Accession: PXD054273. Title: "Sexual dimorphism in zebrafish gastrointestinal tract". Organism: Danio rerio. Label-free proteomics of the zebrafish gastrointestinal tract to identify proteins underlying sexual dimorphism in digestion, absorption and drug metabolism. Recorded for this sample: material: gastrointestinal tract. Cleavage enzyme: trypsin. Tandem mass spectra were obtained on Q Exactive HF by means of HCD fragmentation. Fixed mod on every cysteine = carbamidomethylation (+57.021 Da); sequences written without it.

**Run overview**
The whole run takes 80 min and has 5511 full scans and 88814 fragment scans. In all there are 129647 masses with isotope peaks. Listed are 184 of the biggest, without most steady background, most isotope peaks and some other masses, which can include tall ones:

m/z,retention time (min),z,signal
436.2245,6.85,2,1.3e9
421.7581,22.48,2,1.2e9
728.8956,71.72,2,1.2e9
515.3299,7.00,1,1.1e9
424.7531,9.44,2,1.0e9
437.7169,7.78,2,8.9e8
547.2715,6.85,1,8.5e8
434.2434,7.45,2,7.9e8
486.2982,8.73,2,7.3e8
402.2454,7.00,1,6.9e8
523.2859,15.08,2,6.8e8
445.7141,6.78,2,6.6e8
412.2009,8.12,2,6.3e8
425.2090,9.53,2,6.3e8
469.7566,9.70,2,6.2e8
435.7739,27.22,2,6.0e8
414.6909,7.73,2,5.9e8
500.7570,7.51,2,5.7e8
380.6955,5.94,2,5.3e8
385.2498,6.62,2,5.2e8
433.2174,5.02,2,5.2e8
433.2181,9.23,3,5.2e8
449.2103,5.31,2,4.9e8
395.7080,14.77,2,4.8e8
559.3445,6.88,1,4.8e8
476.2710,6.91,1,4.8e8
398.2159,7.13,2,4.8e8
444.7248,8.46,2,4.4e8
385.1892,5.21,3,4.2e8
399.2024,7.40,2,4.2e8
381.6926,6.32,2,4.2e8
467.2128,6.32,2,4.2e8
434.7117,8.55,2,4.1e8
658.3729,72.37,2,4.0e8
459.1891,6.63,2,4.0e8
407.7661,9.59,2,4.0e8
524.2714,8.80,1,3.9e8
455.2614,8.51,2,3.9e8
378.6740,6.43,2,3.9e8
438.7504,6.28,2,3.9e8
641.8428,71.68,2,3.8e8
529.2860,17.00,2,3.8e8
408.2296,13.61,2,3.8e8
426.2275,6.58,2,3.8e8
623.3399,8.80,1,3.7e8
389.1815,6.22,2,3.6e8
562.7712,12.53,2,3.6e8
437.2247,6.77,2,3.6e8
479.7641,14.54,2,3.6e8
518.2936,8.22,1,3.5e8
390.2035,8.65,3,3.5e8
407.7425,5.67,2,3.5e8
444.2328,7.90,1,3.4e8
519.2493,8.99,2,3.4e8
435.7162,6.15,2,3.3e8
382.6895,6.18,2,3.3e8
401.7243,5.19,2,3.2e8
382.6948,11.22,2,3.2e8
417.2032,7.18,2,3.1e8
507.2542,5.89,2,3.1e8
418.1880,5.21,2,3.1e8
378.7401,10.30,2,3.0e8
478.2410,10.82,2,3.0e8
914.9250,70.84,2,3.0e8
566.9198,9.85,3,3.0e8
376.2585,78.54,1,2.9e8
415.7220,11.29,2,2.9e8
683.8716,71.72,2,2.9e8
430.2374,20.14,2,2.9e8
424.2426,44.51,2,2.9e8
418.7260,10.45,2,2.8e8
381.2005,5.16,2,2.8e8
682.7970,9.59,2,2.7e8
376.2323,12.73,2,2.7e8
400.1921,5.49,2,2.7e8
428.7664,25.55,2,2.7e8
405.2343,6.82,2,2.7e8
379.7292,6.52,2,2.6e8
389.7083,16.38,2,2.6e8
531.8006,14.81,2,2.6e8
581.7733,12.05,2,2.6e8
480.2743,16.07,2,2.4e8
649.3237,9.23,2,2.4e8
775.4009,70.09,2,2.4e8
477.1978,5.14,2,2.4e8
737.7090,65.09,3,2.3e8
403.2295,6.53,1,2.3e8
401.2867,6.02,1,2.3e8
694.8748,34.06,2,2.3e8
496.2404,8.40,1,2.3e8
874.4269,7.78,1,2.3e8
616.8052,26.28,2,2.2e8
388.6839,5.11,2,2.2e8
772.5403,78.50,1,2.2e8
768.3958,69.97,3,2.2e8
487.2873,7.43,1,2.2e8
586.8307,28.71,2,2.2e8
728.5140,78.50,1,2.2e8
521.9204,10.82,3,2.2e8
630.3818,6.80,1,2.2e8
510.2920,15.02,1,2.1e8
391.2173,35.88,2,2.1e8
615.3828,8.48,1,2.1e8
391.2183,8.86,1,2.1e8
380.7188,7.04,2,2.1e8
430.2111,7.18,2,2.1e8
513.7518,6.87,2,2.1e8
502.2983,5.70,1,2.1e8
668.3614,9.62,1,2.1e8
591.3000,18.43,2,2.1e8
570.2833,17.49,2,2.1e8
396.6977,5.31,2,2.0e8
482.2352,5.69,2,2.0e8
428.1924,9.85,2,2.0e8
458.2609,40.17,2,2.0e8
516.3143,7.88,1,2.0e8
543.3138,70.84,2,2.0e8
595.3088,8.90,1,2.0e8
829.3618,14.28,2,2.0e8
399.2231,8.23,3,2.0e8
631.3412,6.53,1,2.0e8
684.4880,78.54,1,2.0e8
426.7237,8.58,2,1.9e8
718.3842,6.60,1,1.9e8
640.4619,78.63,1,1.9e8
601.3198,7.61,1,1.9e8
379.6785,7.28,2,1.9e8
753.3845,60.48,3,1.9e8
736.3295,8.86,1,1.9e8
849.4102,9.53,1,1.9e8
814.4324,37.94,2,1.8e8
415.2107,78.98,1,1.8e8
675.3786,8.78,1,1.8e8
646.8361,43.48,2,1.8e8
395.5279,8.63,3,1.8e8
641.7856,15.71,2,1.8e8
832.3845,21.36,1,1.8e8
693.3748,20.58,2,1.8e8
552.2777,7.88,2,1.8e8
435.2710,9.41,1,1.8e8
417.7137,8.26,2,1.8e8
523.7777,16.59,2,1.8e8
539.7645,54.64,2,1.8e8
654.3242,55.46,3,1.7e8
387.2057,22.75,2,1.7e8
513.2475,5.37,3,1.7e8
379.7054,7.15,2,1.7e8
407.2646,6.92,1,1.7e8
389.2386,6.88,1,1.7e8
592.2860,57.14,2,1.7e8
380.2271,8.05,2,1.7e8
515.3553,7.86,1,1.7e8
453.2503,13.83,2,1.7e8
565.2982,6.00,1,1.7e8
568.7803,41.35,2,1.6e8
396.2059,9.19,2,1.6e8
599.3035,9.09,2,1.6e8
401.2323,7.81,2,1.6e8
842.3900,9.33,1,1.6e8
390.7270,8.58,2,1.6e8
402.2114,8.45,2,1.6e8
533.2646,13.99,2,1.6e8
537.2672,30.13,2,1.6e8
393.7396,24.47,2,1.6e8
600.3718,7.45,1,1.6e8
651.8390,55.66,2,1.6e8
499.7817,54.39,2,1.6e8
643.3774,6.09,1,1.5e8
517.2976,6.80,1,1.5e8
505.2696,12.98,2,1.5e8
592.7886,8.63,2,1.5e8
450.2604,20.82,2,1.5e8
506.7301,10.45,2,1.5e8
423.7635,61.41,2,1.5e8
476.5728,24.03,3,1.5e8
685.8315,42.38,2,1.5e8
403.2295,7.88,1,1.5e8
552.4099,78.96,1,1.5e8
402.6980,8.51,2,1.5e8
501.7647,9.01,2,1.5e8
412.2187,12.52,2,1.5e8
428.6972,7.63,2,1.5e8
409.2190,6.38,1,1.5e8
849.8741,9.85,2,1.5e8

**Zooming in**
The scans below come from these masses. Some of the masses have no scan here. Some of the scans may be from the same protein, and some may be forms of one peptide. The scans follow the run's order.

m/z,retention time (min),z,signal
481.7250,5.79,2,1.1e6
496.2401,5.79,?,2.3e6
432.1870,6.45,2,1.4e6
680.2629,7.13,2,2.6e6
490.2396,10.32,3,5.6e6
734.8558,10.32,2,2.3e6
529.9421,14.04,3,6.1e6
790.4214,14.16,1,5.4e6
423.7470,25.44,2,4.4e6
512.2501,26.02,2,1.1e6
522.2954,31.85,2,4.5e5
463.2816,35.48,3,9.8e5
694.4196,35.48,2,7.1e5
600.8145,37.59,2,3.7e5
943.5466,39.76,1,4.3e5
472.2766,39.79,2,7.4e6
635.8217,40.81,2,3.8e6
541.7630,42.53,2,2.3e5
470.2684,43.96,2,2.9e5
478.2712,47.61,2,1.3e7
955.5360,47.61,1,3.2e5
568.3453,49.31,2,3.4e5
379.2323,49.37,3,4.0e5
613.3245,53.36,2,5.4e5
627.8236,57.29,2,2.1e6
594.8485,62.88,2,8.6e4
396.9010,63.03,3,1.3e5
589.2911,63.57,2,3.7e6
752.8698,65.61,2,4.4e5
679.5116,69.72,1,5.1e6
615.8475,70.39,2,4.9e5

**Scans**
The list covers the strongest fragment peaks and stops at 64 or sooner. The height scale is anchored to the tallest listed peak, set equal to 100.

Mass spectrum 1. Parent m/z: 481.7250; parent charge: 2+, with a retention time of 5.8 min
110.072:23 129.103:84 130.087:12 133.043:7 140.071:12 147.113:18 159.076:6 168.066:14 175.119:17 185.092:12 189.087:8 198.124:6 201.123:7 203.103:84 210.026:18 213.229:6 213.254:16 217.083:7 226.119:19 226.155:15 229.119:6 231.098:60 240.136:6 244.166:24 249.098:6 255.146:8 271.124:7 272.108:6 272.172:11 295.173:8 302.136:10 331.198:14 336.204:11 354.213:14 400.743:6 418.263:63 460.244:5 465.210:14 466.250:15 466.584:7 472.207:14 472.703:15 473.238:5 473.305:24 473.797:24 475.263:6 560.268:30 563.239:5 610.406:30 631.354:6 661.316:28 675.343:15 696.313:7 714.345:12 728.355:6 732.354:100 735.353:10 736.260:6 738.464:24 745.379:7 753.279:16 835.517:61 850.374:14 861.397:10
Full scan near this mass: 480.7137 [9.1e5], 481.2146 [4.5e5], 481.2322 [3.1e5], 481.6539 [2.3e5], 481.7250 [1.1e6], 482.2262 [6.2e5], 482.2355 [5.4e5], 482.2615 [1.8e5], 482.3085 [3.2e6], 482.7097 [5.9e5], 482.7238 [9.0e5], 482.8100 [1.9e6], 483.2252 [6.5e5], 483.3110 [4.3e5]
Peptide: TEATGGDSPK [99%]
Protein: Forkhead box K1 (foxk1, Q7SYM1)
Matched peaks: y1-H2O+ = 129.103, y1-NH3+ = 130.087, y1+ = 147.113, a2+ = 203.103, y2-H2O+ = 226.155, b2+ = 231.098, y2+ = 244.166, b3+ = 302.136, y3+ = 331.198, y6+ = 560.268, y7+ = 661.316, y8-H2O+ = 714.345, y8+ = 732.354, y9+ = 861.397

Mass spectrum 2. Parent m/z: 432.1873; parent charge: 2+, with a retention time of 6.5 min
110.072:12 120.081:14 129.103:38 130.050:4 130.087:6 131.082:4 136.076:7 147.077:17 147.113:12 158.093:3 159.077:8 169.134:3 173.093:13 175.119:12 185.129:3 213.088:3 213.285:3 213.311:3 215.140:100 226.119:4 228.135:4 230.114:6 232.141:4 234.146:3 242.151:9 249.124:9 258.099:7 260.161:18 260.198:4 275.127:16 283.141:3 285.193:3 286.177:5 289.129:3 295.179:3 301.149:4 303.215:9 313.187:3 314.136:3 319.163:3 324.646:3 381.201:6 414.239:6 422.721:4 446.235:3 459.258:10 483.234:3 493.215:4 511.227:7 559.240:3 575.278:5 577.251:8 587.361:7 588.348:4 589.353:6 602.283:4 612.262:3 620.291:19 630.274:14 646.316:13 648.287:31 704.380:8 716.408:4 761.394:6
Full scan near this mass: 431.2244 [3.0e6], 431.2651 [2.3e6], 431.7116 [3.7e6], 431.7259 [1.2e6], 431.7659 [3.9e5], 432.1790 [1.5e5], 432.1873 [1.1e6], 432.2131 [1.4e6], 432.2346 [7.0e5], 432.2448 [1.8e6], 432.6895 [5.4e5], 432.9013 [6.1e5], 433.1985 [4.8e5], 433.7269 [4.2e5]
Peptide: GCAEEAAR [90%]
Protein: D-amino-acid oxidase, tandem duplicate 3 isoform X1 (dao.3, A0AC58JI74)
Matched peaks: y1-NH3+ = 158.093, y1+ = 175.119, y4+ = 446.235, y5+ = 575.278, y6+ = 646.316

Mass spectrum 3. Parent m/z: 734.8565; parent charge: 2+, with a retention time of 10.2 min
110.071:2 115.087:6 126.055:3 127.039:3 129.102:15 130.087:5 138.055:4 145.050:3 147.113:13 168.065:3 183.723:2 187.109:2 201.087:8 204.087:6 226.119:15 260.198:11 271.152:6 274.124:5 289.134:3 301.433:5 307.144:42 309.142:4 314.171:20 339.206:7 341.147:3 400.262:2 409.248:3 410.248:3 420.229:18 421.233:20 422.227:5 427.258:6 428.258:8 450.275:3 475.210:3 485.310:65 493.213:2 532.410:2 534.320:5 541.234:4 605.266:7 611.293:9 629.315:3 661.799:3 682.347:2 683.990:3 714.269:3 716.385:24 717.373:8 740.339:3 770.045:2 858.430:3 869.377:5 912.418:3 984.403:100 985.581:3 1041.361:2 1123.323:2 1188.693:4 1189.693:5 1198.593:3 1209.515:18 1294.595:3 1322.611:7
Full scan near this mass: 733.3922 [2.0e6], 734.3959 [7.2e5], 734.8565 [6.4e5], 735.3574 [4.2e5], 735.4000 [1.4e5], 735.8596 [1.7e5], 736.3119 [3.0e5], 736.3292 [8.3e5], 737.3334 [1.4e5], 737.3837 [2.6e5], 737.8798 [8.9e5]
Peptide: GGRPQDEEDPQIK [99%]
Protein: Uncharacterized protein LOC767645 (im:7148473, Q08BX9)
Matched peaks: y1-H2O+ = 129.102, y1-NH3+ = 130.087, y1+ = 147.113, int(PQ) = 226.119, y2+ = 260.198, b3+ = 271.152, int(PQI) = 339.206, int(PQD) = 341.147, y4+ = 485.310, b10++ = 541.234, b11++ = 605.266, b6+ = 611.293, b12++ = 661.799, b7+ = 740.339, y7+ = 858.430, b8+ = 869.377, b9+ = 984.403, b11+ = 1209.515, b12+ = 1322.611

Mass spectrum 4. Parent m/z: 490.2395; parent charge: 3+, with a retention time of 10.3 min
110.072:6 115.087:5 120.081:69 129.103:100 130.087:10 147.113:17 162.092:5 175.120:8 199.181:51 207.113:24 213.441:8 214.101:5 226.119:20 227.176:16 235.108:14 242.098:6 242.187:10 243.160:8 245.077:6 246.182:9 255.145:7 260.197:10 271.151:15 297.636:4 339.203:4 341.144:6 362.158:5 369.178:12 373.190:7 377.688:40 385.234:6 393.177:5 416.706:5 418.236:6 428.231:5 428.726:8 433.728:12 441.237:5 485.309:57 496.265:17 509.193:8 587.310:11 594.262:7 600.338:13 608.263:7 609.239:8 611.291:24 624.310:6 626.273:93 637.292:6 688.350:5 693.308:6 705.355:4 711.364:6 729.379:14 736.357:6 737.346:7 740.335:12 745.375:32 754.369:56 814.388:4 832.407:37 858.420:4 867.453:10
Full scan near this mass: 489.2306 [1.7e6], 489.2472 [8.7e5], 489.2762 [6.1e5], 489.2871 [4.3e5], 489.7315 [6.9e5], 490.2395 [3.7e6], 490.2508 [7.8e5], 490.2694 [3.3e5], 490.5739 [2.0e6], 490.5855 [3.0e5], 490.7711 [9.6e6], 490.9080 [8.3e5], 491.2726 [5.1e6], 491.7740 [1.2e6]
Same neutral mass as scan 3, in a different charge state and at about the same time. The peaks in common include scan 3's b3+, b6+, b7+, y1+, y2+, y4+ and y7+.
Peptide: GGRPQDEEDPQIK [99%]
Protein: Uncharacterized protein LOC767645 (im:7148473, Q08BX9)
Matched peaks: y1-H2O+ = 129.103, y1-NH3+ = 130.087, y1+ = 147.113, y2-H2O+ = 242.187, y4++ = 243.160, y2+ = 260.197, b3+ = 271.151, b6-NH3++ = 297.636, int(PQI) = 339.203, int(PQD) = 341.144, b7-NH3++ = 362.158, y4+ = 485.309, b5+ = 496.265, b6-NH3+ = 594.262, y5+ = 600.338, b6+ = 611.291, y6-H2O+ = 711.364, y6+ = 729.379, b7+ = 740.335, y7+ = 858.420

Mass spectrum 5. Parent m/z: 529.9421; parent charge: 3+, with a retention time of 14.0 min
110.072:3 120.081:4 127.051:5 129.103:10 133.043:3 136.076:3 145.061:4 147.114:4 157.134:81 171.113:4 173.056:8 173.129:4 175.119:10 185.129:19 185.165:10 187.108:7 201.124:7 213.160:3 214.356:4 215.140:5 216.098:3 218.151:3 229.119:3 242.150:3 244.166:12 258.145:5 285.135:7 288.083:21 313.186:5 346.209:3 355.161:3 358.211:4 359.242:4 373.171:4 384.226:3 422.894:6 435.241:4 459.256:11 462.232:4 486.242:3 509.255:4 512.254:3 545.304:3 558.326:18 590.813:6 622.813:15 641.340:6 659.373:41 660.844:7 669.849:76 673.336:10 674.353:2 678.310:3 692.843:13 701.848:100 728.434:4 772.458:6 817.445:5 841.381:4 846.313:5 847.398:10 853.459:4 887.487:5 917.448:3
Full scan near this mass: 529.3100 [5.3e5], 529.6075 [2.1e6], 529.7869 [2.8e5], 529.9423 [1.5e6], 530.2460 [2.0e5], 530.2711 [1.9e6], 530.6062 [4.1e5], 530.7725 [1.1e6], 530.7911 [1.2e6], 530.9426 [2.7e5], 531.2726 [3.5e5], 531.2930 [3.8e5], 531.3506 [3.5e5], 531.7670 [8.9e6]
Peptide: AIGTGNRPM(+15.99)GAGEALR selected as M+1 [95%]
Protein: Interleukin enhancer-binding factor 3 homolog (ilf3, Q6NXA4)
Matched peaks: a2+ = 157.134, int(IG) = 171.113, y1+ = 175.119, b2+ = 185.129, int(GTG) = 216.098, b3+ = 242.150, y3+ = 359.242, b10++ = 486.242, y5+ = 545.304, y12-CH4SO++ = 590.813, y12++ = 622.813, y13-CH4SO++ = 641.340, y14-CH4SO++ = 669.849, y13++ = 673.336, y14-H2O++ = 692.843, y14++ = 701.848, y9-CH4SO+ = 853.459, y9+ = 917.448

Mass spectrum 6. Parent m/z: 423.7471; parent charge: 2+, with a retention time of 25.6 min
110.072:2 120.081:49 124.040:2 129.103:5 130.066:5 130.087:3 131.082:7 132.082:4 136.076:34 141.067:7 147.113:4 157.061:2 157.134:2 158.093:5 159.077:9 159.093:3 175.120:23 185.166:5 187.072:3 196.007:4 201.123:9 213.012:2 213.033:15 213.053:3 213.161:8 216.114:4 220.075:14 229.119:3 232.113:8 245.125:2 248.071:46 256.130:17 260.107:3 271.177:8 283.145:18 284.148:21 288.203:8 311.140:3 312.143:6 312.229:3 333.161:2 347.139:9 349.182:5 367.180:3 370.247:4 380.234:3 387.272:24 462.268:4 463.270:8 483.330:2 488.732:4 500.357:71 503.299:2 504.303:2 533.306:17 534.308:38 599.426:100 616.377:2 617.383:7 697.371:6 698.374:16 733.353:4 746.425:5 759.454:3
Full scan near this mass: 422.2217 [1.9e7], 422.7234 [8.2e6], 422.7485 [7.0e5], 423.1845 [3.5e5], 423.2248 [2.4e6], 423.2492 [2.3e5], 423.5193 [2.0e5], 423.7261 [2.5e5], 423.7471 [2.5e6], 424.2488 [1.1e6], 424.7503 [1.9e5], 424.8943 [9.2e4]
Peptide: SCVIVIR [60%]; else SCVIVLR [35%]
Protein: Interleukin enhancer-binding factor 3 homolog (ilf3, Q6NXA4) (or a close relative)
Matched peaks (best match): y1-NH3+ = 158.093, y1+ = 175.120, int(VI-CO) = 185.166, int(VI) = 213.161, a2+ = 220.075, int(CV-CO) = 232.113, b2+ = 248.071, int(CV) = 260.107, y2-NH3+ = 271.177, y2+ = 288.203, int(VIV) = 312.229, b3+ = 347.139, y3-NH3+ = 370.247, y6++ = 380.234, y3+ = 387.272, y4-NH3+ = 483.330, y4+ = 500.357, y5+ = 599.426, y6+ = 759.454

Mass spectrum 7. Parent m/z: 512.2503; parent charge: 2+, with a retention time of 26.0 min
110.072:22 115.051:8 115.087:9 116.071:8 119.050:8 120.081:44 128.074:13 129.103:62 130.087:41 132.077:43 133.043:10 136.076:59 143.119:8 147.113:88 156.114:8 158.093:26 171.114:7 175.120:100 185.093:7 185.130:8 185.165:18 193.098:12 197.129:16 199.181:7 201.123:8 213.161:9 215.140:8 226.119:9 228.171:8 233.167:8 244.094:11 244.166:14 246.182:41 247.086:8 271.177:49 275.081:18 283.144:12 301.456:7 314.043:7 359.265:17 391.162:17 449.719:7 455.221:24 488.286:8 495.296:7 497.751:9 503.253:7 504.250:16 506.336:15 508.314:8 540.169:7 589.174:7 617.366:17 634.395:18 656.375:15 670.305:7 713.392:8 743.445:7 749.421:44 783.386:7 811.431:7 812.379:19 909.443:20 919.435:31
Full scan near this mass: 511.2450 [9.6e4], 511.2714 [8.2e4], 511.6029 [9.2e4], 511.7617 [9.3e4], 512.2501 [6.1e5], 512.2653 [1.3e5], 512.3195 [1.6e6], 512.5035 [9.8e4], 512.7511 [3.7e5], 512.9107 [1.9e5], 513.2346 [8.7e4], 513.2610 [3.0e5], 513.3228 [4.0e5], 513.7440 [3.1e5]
Peptide: NCDQFLVK [99%]
Protein: Cytoplasmic aconitate hydratase (aco1, F1QM42)
Matched peaks: imm(F) = 120.081, y1-H2O+ = 129.103, y1-NH3+ = 130.087, imm(C(cam)) = 133.043, y1+ = 147.113, y2-H2O+ = 228.171, y2+ = 246.182, a2+ = 247.086, b2+ = 275.081, y3+ = 359.265, int(DQF) = 391.162, int(QFLV) = 488.286, precursor-H2O++ = 503.253, int(DQFL) = 504.250, y4+ = 506.336, y5-NH3+ = 617.366, y5+ = 634.395, y6+ = 749.421, y7+ = 909.443

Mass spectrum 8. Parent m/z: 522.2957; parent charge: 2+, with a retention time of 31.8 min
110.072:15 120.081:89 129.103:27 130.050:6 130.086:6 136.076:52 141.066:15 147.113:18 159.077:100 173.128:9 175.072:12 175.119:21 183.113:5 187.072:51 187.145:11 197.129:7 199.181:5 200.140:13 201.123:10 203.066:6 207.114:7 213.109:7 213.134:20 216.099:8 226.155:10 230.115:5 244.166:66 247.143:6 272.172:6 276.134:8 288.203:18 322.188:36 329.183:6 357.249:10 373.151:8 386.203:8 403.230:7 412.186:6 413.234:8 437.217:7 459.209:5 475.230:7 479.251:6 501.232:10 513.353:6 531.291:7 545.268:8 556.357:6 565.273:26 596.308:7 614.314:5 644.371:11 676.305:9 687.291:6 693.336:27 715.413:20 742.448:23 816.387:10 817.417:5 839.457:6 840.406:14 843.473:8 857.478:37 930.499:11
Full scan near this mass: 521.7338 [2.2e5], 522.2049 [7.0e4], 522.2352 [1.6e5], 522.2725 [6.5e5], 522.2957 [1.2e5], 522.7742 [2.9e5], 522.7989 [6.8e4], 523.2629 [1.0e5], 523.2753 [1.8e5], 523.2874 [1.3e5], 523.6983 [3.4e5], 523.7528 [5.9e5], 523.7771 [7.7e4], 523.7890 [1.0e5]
Peptide: LSQALQDLR [90%]
Protein: Lamin-B2 (lmnb2, B3DFN3)
Matched peaks: a2+ = 173.128, y1+ = 175.119, b2-H2O+ = 183.113, b2+ = 201.123, y2+ = 288.203, b3+ = 329.183, y3-NH3+ = 386.203, y3+ = 403.230, y7-H2O++ = 413.234, y4+ = 531.291, y5+ = 644.371, y6+ = 715.413, y7+ = 843.473, y8+ = 930.499

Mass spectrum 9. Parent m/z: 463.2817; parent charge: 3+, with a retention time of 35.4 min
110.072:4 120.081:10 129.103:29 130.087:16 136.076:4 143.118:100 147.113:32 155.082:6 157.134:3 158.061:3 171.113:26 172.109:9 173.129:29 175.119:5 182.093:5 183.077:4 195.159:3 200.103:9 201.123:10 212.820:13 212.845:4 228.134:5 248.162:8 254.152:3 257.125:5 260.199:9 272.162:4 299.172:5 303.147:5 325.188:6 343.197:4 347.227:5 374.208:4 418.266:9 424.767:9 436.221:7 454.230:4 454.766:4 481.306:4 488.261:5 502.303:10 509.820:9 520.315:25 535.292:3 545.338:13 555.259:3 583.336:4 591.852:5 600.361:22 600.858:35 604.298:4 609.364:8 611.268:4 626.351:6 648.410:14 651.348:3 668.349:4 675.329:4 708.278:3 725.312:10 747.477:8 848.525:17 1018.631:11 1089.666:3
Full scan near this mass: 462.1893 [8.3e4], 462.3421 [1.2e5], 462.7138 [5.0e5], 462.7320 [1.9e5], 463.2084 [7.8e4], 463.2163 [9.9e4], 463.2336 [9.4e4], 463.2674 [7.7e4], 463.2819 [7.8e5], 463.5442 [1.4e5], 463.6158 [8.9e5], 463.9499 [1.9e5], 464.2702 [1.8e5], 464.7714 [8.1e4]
Peptide: AVQAGLTVKPYIK [99%]
Protein: Cytoplasmic aconitate hydratase (aco1, F1QM42)
Matched peaks: y1-H2O+ = 129.103, y1-NH3+ = 130.087, imm(Y) = 136.076, a2+ = 143.118, y1+ = 147.113, b2+ = 171.113, int(QA-CO) = 172.109, int(TV-CO) = 173.129, int(QA) = 200.103, int(TV) = 201.123, int(VQ) = 228.134, int(GLT-H2O) = 254.152, int(QAG) = 257.125, y2+ = 260.199, int(GLT) = 272.162, b3+ = 299.172, int(AGLT) = 343.197, int(PYI) = 374.208, y7++ = 424.767, y8++ = 481.306, y4-H2O+ = 502.303, y9++ = 509.820, y4+ = 520.315, y10++ = 545.338, y11-H2O++ = 600.361, y11-NH3++ = 600.858, y11++ = 609.364, y5+ = 648.410, y6+ = 747.477, y7+ = 848.525, y9+ = 1018.631, y10+ = 1089.666

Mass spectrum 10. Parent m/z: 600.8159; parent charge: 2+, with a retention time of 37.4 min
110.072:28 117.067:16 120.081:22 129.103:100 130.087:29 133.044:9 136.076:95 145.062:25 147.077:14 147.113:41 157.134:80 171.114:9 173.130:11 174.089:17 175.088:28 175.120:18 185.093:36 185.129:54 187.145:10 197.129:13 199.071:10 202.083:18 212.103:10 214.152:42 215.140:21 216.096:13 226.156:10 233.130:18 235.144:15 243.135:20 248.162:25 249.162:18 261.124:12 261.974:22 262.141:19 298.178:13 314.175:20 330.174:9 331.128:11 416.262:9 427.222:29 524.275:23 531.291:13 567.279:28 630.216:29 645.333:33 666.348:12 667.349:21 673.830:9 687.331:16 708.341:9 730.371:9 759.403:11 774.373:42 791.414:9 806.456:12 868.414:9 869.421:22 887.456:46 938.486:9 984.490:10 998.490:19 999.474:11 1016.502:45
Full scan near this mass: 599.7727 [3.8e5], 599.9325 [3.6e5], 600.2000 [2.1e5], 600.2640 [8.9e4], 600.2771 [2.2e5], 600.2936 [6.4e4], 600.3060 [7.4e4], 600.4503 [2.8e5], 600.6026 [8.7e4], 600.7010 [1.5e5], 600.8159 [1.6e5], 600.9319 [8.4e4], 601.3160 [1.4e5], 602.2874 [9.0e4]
Peptide: ALELENDRLQ [99%]
Protein: Lamin-B2 (lmnb2, B3DFN3)
Matched peaks: y1+ = 147.077, a2+ = 157.134, b2+ = 185.129, y2-NH3+ = 243.135, b3+ = 314.175, y3+ = 416.262, y4+ = 531.291, y5+ = 645.333, y6+ = 774.373, y7+ = 887.456, y8-H2O+ = 998.490, y8-NH3+ = 999.474, y8+ = 1016.502

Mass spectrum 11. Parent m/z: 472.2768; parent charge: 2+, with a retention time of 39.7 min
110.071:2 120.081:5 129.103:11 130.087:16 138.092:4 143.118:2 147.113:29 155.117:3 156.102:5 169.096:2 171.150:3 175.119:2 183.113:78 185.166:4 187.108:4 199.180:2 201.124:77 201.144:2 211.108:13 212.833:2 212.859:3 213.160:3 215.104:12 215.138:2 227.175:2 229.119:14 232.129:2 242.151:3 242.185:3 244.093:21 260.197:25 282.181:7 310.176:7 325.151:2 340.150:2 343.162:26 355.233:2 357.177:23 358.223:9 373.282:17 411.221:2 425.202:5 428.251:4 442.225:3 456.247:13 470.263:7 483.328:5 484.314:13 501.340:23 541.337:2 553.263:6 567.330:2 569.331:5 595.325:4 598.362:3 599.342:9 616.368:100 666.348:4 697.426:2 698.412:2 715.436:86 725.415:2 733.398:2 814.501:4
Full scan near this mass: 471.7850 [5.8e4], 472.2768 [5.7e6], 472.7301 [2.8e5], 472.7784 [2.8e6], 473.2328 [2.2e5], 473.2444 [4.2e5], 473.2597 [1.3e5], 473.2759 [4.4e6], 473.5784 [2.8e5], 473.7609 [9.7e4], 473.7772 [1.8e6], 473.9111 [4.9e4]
Peptide: EVVDQLLK [99%]
Protein: Uncharacterized protein LOC767645 (im:7148473, Q08BX9)
Matched peaks: y1-H2O+ = 129.103, y1-NH3+ = 130.087, y1+ = 147.113, int(VD-CO) = 187.108, int(LL-CO) = 199.180, a2+ = 201.124, b2-H2O+ = 211.108, int(VD) = 215.104, int(LL) = 227.175, b2+ = 229.119, int(QL) = 242.151, y2-H2O+ = 242.185, int(DQ) = 244.093, y2+ = 260.197, b3-H2O+ = 310.176, int(VDQ) = 343.162, int(QLL) = 355.233, int(DQL) = 357.177, y6++ = 358.223, y3+ = 373.282, b4-H2O+ = 425.202, int(VDQL) = 456.247, int(DQLL) = 470.263, y4-H2O+ = 483.328, y4-NH3+ = 484.314, y4+ = 501.340, b5-H2O+ = 553.263, y5-H2O+ = 598.362, y5-NH3+ = 599.342, y5+ = 616.368, b6-H2O+ = 666.348, y6-H2O+ = 697.426, y6-NH3+ = 698.412, y6+ = 715.436, y7+ = 814.501

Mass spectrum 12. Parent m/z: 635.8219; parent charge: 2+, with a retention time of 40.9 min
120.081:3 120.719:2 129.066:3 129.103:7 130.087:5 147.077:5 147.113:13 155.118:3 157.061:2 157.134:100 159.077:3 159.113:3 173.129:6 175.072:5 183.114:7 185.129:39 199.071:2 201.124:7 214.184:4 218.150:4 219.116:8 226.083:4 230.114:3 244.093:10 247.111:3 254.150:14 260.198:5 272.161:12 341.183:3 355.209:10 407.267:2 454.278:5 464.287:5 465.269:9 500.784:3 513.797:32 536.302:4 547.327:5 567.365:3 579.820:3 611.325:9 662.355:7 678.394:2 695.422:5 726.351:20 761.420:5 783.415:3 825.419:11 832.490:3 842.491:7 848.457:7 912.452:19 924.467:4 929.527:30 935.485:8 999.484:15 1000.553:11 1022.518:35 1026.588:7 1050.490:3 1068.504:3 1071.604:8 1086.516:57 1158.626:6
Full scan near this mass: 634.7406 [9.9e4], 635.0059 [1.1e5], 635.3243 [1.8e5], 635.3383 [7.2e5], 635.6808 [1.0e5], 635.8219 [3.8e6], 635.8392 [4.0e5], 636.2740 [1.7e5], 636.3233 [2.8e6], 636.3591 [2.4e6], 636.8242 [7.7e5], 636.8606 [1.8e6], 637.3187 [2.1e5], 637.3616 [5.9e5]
Peptide: AISSSVDM(+15.99)GFIK [99%]
Protein: Plasmolipin (pllp, A3KQ86)
Matched peaks: imm(F) = 120.081, y1-H2O+ = 129.103, y1-NH3+ = 130.087, int(SS-CO) = 147.077, y1+ = 147.113, int(SS-H2O) = 157.061, a2+ = 157.134, int(IS-CO) = 173.129, int(SS) = 175.072, int(IS-H2O) = 183.114, b2+ = 185.129, int(IS) = 201.124, b3-H2O+ = 254.150, y2+ = 260.198, b3+ = 272.161, b4-H2O+ = 341.183, y3+ = 407.267, y4+ = 464.287, y5-CH4SO+ = 547.327, y5+ = 611.325, y6-CH4SO+ = 662.355, y6+ = 726.351, y7-CH4SO+ = 761.420, y7+ = 825.419, y8-CH4SO+ = 848.457, y8+ = 912.452, y9-CH4SO+ = 935.485, y9+ = 999.484, y10-CH4SO+ = 1022.518, y10-H2O+ = 1068.504, y10+ = 1086.516

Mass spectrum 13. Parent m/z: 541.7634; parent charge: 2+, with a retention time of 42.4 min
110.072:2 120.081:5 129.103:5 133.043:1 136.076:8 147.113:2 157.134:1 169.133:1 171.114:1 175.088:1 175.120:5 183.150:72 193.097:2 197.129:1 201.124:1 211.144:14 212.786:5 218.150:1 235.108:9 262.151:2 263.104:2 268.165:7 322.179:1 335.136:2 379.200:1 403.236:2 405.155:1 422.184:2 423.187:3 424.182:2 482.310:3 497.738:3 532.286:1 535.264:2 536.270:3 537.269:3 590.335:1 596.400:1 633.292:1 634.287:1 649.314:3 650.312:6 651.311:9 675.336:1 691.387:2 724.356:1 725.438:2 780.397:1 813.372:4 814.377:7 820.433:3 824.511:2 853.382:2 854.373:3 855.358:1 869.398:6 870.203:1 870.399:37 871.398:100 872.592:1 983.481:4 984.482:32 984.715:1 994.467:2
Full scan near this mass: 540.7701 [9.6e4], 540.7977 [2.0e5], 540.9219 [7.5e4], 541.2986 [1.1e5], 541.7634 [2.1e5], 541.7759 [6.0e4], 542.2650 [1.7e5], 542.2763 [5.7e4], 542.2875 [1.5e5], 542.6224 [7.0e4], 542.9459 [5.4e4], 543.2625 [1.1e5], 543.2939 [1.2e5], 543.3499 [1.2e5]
Peptide: DFETCLVAK [90%]
Protein: Cytoplasmic aconitate hydratase (aco1, F1QM42)
Matched peaks: imm(F) = 120.081, y1-H2O+ = 129.103, imm(C(cam)) = 133.043, y1+ = 147.113, y2-NH3+ = 201.124, y2+ = 218.150, a2+ = 235.108, b2+ = 263.104, y5+ = 590.335, y6+ = 691.387, y7+ = 820.433

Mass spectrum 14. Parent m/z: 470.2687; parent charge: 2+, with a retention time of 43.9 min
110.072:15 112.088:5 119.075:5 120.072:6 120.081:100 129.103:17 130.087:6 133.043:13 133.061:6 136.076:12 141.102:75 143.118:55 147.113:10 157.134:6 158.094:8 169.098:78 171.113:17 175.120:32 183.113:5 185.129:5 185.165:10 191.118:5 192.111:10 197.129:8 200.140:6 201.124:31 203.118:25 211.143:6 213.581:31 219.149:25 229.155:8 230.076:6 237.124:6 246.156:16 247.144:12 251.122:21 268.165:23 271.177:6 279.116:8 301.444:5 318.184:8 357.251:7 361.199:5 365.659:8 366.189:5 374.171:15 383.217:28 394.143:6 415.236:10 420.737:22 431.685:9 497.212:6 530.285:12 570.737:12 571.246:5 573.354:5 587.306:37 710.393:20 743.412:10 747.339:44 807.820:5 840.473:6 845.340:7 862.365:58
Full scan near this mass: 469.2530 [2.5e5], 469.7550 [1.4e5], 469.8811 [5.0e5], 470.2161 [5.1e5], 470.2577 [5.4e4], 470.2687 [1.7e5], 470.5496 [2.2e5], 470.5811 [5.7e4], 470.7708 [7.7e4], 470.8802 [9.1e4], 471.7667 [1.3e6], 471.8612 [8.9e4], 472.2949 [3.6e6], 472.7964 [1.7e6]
Peptide: VPAWEPLK [90%]
Protein: a variant or close relative of Interleukin enhancer-binding factor 3 homolog (ilf3, Q6NXA4)
Matched peaks: y1-H2O+ = 129.103, y1-NH3+ = 130.087, y1+ = 147.113, b2+ = 197.129, b3+ = 268.165, y3+ = 357.251, y7++ = 420.737, y6+ = 743.412, y7+ = 840.473

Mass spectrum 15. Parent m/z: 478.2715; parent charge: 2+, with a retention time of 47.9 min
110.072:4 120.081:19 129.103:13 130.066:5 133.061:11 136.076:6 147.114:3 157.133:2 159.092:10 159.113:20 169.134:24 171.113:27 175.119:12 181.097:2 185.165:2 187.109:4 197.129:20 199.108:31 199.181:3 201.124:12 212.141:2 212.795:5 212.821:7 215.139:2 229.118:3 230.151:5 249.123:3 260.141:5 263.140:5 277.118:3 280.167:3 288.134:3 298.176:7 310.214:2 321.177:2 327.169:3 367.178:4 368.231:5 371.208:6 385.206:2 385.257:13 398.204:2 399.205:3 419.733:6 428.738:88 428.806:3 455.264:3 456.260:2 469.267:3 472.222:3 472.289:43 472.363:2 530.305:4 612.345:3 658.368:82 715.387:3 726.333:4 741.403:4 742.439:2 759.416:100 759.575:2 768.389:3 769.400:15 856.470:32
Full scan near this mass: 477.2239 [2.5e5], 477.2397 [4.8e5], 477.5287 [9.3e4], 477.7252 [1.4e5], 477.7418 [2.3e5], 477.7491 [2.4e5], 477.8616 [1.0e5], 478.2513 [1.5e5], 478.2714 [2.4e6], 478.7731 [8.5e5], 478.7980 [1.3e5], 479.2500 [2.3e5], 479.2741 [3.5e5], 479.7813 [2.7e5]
Peptide: VPTWSPLR [99%]
Protein: Interleukin enhancer-binding factor 3 homolog (ilf3, Q6NXA4)
Matched peaks: imm(W) = 159.092, a2+ = 169.134, int(PT-CO) = 171.113, y1+ = 175.119, int(PT-H2O) = 181.097, b2+ = 197.129, int(PT) = 199.108, int(TW-CO) = 260.141, b3-H2O+ = 280.167, int(TW) = 288.134, b3+ = 298.176, y5-NH3++ = 321.177, y3-NH3+ = 368.231, y6-H2O++ = 371.208, y3+ = 385.257, y7-H2O++ = 419.733, y7++ = 428.738, y4-NH3+ = 455.264, precursor-H2O++ = 469.267, int(PTWS) = 472.222, y4+ = 472.289, y5+ = 658.368, y6-H2O+ = 741.403, y6+ = 759.416, y7+ = 856.470

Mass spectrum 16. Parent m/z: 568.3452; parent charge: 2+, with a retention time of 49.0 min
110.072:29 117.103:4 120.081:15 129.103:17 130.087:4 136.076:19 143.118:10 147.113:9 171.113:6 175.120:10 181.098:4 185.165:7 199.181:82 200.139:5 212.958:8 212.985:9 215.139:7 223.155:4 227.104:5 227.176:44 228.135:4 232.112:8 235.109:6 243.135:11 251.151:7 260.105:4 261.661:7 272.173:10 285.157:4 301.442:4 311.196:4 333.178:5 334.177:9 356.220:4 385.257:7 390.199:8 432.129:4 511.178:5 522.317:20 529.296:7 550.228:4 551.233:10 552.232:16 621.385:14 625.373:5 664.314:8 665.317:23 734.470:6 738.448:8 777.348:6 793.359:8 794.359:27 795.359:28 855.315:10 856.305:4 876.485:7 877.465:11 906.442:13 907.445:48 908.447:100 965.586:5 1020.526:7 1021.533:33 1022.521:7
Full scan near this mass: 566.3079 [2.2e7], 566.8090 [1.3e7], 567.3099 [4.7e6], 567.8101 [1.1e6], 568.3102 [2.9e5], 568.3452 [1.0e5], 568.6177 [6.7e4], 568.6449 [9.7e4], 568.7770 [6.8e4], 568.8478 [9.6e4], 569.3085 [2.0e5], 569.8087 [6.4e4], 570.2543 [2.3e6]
Peptide: AVNILVELHK [90%]
Protein: Direct IAP-binding protein with low pI (diablob, A7E270)
Matched peaks: imm(H) = 110.072, y1-H2O+ = 129.103, y1-NH3+ = 130.087, a2+ = 143.118, y1+ = 147.113, b2+ = 171.113, b3+ = 285.157, y5+ = 625.373, y6+ = 738.448, y8+ = 965.586

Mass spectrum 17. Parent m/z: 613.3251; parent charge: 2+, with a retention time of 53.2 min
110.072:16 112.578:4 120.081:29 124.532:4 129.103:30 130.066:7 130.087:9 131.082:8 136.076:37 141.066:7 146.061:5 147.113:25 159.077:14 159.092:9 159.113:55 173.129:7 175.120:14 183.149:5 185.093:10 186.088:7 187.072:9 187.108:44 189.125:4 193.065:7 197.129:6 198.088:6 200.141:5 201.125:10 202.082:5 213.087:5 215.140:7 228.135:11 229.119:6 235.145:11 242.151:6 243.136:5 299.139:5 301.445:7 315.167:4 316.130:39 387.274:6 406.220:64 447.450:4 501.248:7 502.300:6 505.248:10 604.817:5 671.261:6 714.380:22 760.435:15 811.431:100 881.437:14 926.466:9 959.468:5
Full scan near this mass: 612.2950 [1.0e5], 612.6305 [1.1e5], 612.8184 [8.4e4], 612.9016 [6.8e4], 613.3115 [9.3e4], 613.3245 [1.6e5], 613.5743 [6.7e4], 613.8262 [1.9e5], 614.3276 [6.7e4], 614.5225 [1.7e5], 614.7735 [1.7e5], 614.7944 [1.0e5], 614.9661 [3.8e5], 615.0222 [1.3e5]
Peptide: SVIDPPDVLDR [99%]
Protein: Interleukin enhancer-binding factor 3 homolog (ilf3, Q6NXA4)
Matched peaks: a2+ = 159.113, y1+ = 175.120, int(DP-CO) = 185.093, b2+ = 187.108, int(ID-CO) = 201.125, int(DP) = 213.087, int(ID) = 229.119, y7++ = 406.220, y4+ = 502.300, precursor-NH3++ = 604.817, y6+ = 714.380, y7+ = 811.431, y8+ = 926.466

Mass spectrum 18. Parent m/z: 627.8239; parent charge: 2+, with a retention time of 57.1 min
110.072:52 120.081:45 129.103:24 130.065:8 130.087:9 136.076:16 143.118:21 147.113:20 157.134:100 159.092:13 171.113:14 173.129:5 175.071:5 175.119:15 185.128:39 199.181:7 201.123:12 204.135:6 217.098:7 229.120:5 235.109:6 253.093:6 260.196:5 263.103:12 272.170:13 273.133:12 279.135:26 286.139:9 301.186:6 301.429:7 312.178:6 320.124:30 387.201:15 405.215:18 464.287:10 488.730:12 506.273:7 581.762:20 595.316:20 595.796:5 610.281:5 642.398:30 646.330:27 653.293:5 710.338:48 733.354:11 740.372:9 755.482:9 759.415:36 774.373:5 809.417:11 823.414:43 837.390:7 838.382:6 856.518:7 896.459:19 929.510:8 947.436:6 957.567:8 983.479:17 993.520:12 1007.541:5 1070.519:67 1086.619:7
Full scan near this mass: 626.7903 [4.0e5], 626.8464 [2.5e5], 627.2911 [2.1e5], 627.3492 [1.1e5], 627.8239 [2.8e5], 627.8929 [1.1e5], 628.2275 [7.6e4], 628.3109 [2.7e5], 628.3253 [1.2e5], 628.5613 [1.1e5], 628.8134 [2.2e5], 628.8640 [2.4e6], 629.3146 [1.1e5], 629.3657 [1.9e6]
Compared with scan 12, this peptide measures about 16.00 Da lighter. The peaks in common include scan 12's b2+, y1+, y2+ and y4+. Shifted by that mass: scan 12's y7+ to 809.417, y8+ to 896.459, y9+ to 983.479, y10+ to 1070.519.
Peptide: AISSSVDMGFIK [99%]
Protein: Plasmolipin (pllp, A3KQ86)
Matched peaks: imm(F) = 120.081, y1-H2O+ = 129.103, y1-NH3+ = 130.087, y1+ = 147.113, a2+ = 157.134, b2+ = 185.128, y2+ = 260.196, y7++ = 405.215, y4+ = 464.287, y7+ = 809.417, y8+ = 896.459, y9+ = 983.479, y10+ = 1070.519

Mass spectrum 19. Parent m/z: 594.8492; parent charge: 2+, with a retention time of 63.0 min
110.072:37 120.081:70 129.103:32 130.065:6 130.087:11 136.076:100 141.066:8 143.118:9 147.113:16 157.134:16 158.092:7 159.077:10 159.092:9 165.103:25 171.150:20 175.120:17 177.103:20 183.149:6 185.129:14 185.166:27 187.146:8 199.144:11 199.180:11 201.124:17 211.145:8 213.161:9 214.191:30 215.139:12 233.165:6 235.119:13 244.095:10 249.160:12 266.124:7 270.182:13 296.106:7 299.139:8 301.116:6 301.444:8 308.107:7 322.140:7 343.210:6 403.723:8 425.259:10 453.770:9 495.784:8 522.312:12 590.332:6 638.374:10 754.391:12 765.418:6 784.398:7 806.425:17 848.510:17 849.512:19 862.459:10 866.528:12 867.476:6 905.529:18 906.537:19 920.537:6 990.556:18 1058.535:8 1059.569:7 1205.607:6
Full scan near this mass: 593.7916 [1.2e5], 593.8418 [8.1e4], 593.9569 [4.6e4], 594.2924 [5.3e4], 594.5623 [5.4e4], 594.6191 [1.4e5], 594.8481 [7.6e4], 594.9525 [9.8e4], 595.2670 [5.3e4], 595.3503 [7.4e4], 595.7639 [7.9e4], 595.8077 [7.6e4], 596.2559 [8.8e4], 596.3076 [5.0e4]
Peptide: VVALFHLAYR [50%]
Protein: Uncharacterized protein LOC767645 (im:7148473, Q08BX9), if the peptide is right
Matched peaks: imm(H) = 110.072, imm(F) = 120.081, imm(Y) = 136.076, y1-NH3+ = 158.092, a2+ = 171.150, y1+ = 175.120, b2+ = 199.144, b3+ = 270.182, y6++ = 403.723, y8++ = 495.784, y4+ = 522.312, y6+ = 806.425, y8+ = 990.556

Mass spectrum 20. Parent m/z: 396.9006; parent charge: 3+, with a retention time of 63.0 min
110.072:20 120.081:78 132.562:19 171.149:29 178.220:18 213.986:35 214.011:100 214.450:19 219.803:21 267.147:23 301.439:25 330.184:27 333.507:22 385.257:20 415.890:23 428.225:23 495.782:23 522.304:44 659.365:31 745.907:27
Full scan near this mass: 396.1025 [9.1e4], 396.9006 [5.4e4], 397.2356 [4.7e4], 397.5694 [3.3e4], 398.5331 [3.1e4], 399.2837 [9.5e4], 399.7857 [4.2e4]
Peptide: VVALFHLAYR [70%]
Protein: Uncharacterized protein LOC767645 (im:7148473, Q08BX9), if the peptide is right
Matched peaks: imm(H) = 110.072, imm(F) = 120.081, a2+ = 171.149, y5++ = 330.184, y8++ = 495.782, y4+ = 522.304, y5+ = 659.365

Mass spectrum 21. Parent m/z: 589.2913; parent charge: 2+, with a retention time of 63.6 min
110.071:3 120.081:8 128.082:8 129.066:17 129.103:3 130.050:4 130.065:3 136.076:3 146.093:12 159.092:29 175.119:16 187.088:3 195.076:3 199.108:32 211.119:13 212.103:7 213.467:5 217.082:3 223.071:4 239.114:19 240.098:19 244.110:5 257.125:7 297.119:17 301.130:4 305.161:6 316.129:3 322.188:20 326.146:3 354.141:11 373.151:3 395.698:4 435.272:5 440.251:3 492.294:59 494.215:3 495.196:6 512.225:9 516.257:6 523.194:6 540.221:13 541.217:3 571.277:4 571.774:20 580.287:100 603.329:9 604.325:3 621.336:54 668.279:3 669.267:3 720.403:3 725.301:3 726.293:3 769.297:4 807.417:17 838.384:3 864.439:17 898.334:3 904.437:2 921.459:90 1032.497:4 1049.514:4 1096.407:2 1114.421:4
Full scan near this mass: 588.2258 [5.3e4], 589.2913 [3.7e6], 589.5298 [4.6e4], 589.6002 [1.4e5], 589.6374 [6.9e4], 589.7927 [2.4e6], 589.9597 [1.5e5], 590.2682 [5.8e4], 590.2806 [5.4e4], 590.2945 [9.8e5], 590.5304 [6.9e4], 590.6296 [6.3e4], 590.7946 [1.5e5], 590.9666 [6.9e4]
Peptide: QQGGWEGIFR [99%]
Protein: Uncharacterized protein LOC767645 (im:7148473, Q08BX9)
Matched peaks: imm(F) = 120.081, imm(W) = 159.092, y1+ = 175.119, b2-H2O+ = 239.114, b2-NH3+ = 240.098, int(GW) = 244.110, b2+ = 257.125, b3-NH3+ = 297.119, int(GGW) = 301.130, y2-NH3+ = 305.161, int(WE) = 316.129, y2+ = 322.188, b4-NH3+ = 354.141, int(GWE) = 373.151, y6-NH3++ = 395.698, y3+ = 435.272, y4+ = 492.294, y9-H2O++ = 516.257, b5-NH3+ = 540.221, precursor-H2O++ = 580.287, y5-H2O+ = 603.329, y5+ = 621.336, b6-H2O+ = 668.279, b6-NH3+ = 669.267, b7-H2O+ = 725.301, y6+ = 807.417, b8-H2O+ = 838.384, y7+ = 864.439, y8-NH3+ = 904.437, y8+ = 921.459, y9-NH3+ = 1032.497, y9+ = 1049.514

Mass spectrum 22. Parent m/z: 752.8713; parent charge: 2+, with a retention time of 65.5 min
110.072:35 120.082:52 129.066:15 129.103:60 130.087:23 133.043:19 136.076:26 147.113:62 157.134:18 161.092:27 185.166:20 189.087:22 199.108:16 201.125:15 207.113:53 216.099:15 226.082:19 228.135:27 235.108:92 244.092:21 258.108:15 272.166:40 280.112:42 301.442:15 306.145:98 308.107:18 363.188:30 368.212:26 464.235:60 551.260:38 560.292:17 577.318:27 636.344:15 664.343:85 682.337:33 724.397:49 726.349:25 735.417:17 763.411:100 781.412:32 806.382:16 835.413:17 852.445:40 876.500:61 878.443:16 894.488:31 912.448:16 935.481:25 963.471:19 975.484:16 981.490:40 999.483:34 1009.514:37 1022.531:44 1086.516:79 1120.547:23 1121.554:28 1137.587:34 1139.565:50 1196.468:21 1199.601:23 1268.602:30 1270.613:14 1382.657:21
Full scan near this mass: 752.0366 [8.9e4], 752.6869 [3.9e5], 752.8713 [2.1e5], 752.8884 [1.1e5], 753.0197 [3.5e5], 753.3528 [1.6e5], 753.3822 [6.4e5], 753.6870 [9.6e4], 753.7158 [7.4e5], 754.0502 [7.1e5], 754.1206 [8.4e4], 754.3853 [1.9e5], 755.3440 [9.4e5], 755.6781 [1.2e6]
Relative to scan 12, the neutral mass is about 234.10 Da heavier. Shared peaks include that scan's y1+, y6+, y8+, y9+ and y10+.
Peptide: SFAISSSVDM(+15.99)GFIK [99%]
Protein: Plasmolipin (pllp, A3KQ86)
Matched peaks: imm(F) = 120.082, y1-H2O+ = 129.103, y1-NH3+ = 130.087, y1+ = 147.113, a2+ = 207.113, b2+ = 235.108, b3+ = 306.145, y6+ = 726.349, y8+ = 912.448, y9-CH4SO+ = 935.481, y9+ = 999.483, y10+ = 1086.516, y11+ = 1199.601
Looks chimeric with: LGEHNIVINEGTEQFITSEK/3 at m/z 753.38, with y3+ = 363.188, y4+ = 464.235, b5+ = 551.260, y5+ = 577.318, b6+ = 664.343, b7+ = 763.411, y7+ = 852.445, b8+ = 876.500, y8+ = 981.490, y10+ = 1139.565, y11+ = 1268.602

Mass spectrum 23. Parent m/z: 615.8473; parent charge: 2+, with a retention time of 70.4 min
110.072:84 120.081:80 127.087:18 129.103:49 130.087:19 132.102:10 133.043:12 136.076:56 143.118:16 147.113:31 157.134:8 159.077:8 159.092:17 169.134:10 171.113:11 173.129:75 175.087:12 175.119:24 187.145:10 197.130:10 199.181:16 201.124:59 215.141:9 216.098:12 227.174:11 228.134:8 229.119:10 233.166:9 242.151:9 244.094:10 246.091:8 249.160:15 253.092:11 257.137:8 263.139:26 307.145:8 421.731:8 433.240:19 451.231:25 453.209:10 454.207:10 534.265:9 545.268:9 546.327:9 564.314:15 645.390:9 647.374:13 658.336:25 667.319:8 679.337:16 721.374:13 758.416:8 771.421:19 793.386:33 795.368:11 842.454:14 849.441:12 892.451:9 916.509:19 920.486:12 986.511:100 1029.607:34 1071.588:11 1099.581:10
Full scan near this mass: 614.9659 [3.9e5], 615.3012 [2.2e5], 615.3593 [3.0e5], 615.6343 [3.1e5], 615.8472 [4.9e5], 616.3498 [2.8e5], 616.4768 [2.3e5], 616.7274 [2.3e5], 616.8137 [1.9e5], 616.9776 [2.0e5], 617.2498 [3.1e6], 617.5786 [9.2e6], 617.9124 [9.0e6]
Peptide: RVLECLASGIL [70%]
Protein: Interleukin enhancer-binding factor 3 homolog (ilf3, Q6NXA4), if the peptide is right
Matched peaks: y1+ = 132.102, imm(C(cam)) = 133.043, y2-H2O+ = 227.174, b7++ = 421.731, b5+ = 658.336, b6+ = 771.421, b7+ = 842.454, b9+ = 986.511

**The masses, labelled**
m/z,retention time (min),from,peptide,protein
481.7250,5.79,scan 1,TEATGGDSPK,foxk1
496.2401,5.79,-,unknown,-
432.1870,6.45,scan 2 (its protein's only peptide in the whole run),GCAEEAAR,dao.3 (rests on one peptide)
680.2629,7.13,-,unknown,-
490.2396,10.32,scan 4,GGRPQDEEDPQIK,Uncharacterized protein LOC767645 (Q08BX9)
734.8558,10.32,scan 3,GGRPQDEEDPQIK,Uncharacterized protein LOC767645 (Q08BX9)
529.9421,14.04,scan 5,AIGTGNRPM(+15.99)GAGEALR selected as M+1,ilf3
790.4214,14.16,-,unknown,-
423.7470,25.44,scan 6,SCVIVIR (I or L uncertain),ilf3 (or a close relative)
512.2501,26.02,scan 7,NCDQFLVK,aco1
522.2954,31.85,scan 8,LSQALQDLR,lmnb2
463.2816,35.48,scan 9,AVQAGLTVKPYIK,aco1
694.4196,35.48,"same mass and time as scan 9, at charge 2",AVQAGLTVKPYIK,aco1
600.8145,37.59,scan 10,ALELENDRLQ,lmnb2
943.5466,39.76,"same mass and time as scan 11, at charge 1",EVVDQLLK,Uncharacterized protein LOC767645 (Q08BX9)
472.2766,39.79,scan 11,EVVDQLLK,Uncharacterized protein LOC767645 (Q08BX9)
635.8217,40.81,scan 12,AISSSVDM(+15.99)GFIK,pllp
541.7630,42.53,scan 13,DFETCLVAK,aco1
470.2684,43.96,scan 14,VPAWEPLK,a variant or close relative of ilf3
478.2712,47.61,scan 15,VPTWSPLR,ilf3
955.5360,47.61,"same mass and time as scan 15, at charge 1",VPTWSPLR,ilf3
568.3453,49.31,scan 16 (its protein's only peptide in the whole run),AVNILVELHK,diablob (rests on one peptide)
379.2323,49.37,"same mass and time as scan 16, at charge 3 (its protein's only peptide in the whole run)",AVNILVELHK,diablob (rests on one peptide)
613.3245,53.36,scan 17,SVIDPPDVLDR,ilf3
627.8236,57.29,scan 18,AISSSVDMGFIK,pllp
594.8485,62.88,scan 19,VVALFHLAYR (only a guess),"Uncharacterized protein LOC767645 (Q08BX9), if the peptide is right"
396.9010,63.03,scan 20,VVALFHLAYR (uncertain),"Uncharacterized protein LOC767645 (Q08BX9), if the peptide is right"
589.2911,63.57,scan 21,QQGGWEGIFR,Uncharacterized protein LOC767645 (Q08BX9)
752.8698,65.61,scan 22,SFAISSSVDM(+15.99)GFIK,pllp
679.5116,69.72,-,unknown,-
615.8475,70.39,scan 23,RVLECLASGIL (uncertain),"ilf3, if the peptide is right"

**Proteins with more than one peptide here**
- Scans 3, 4, 11 and 21: 3 peptides of Uncharacterized protein LOC767645 (im:7148473, Q08BX9). These scans cover residues 60-80 and 168-177 of its 204 residues. Scans 19 and 20 may belong here too.
- Scans 5, 6, 14, 15 and 17: 5 peptides of Interleukin enhancer-binding factor 3 homolog (ilf3, Q6NXA4) or of its close relatives. Scan 23 may belong here too.
- Scans 7, 9 and 13: 3 peptides of Cytoplasmic aconitate hydratase (aco1, F1QM42). These scans cover residues 49-56, 388-396 and 456-468 of its 890 residues.
- Scans 8 and 10: 2 peptides of Lamin-B2 (lmnb2, B3DFN3). These scans cover residues 46-55 and 236-244 of its 583 residues.
- Scans 12, 18 and 22: 2 peptides of Plasmolipin (pllp, A3KQ86). These scans cover residues 20-33 of its 173 residues.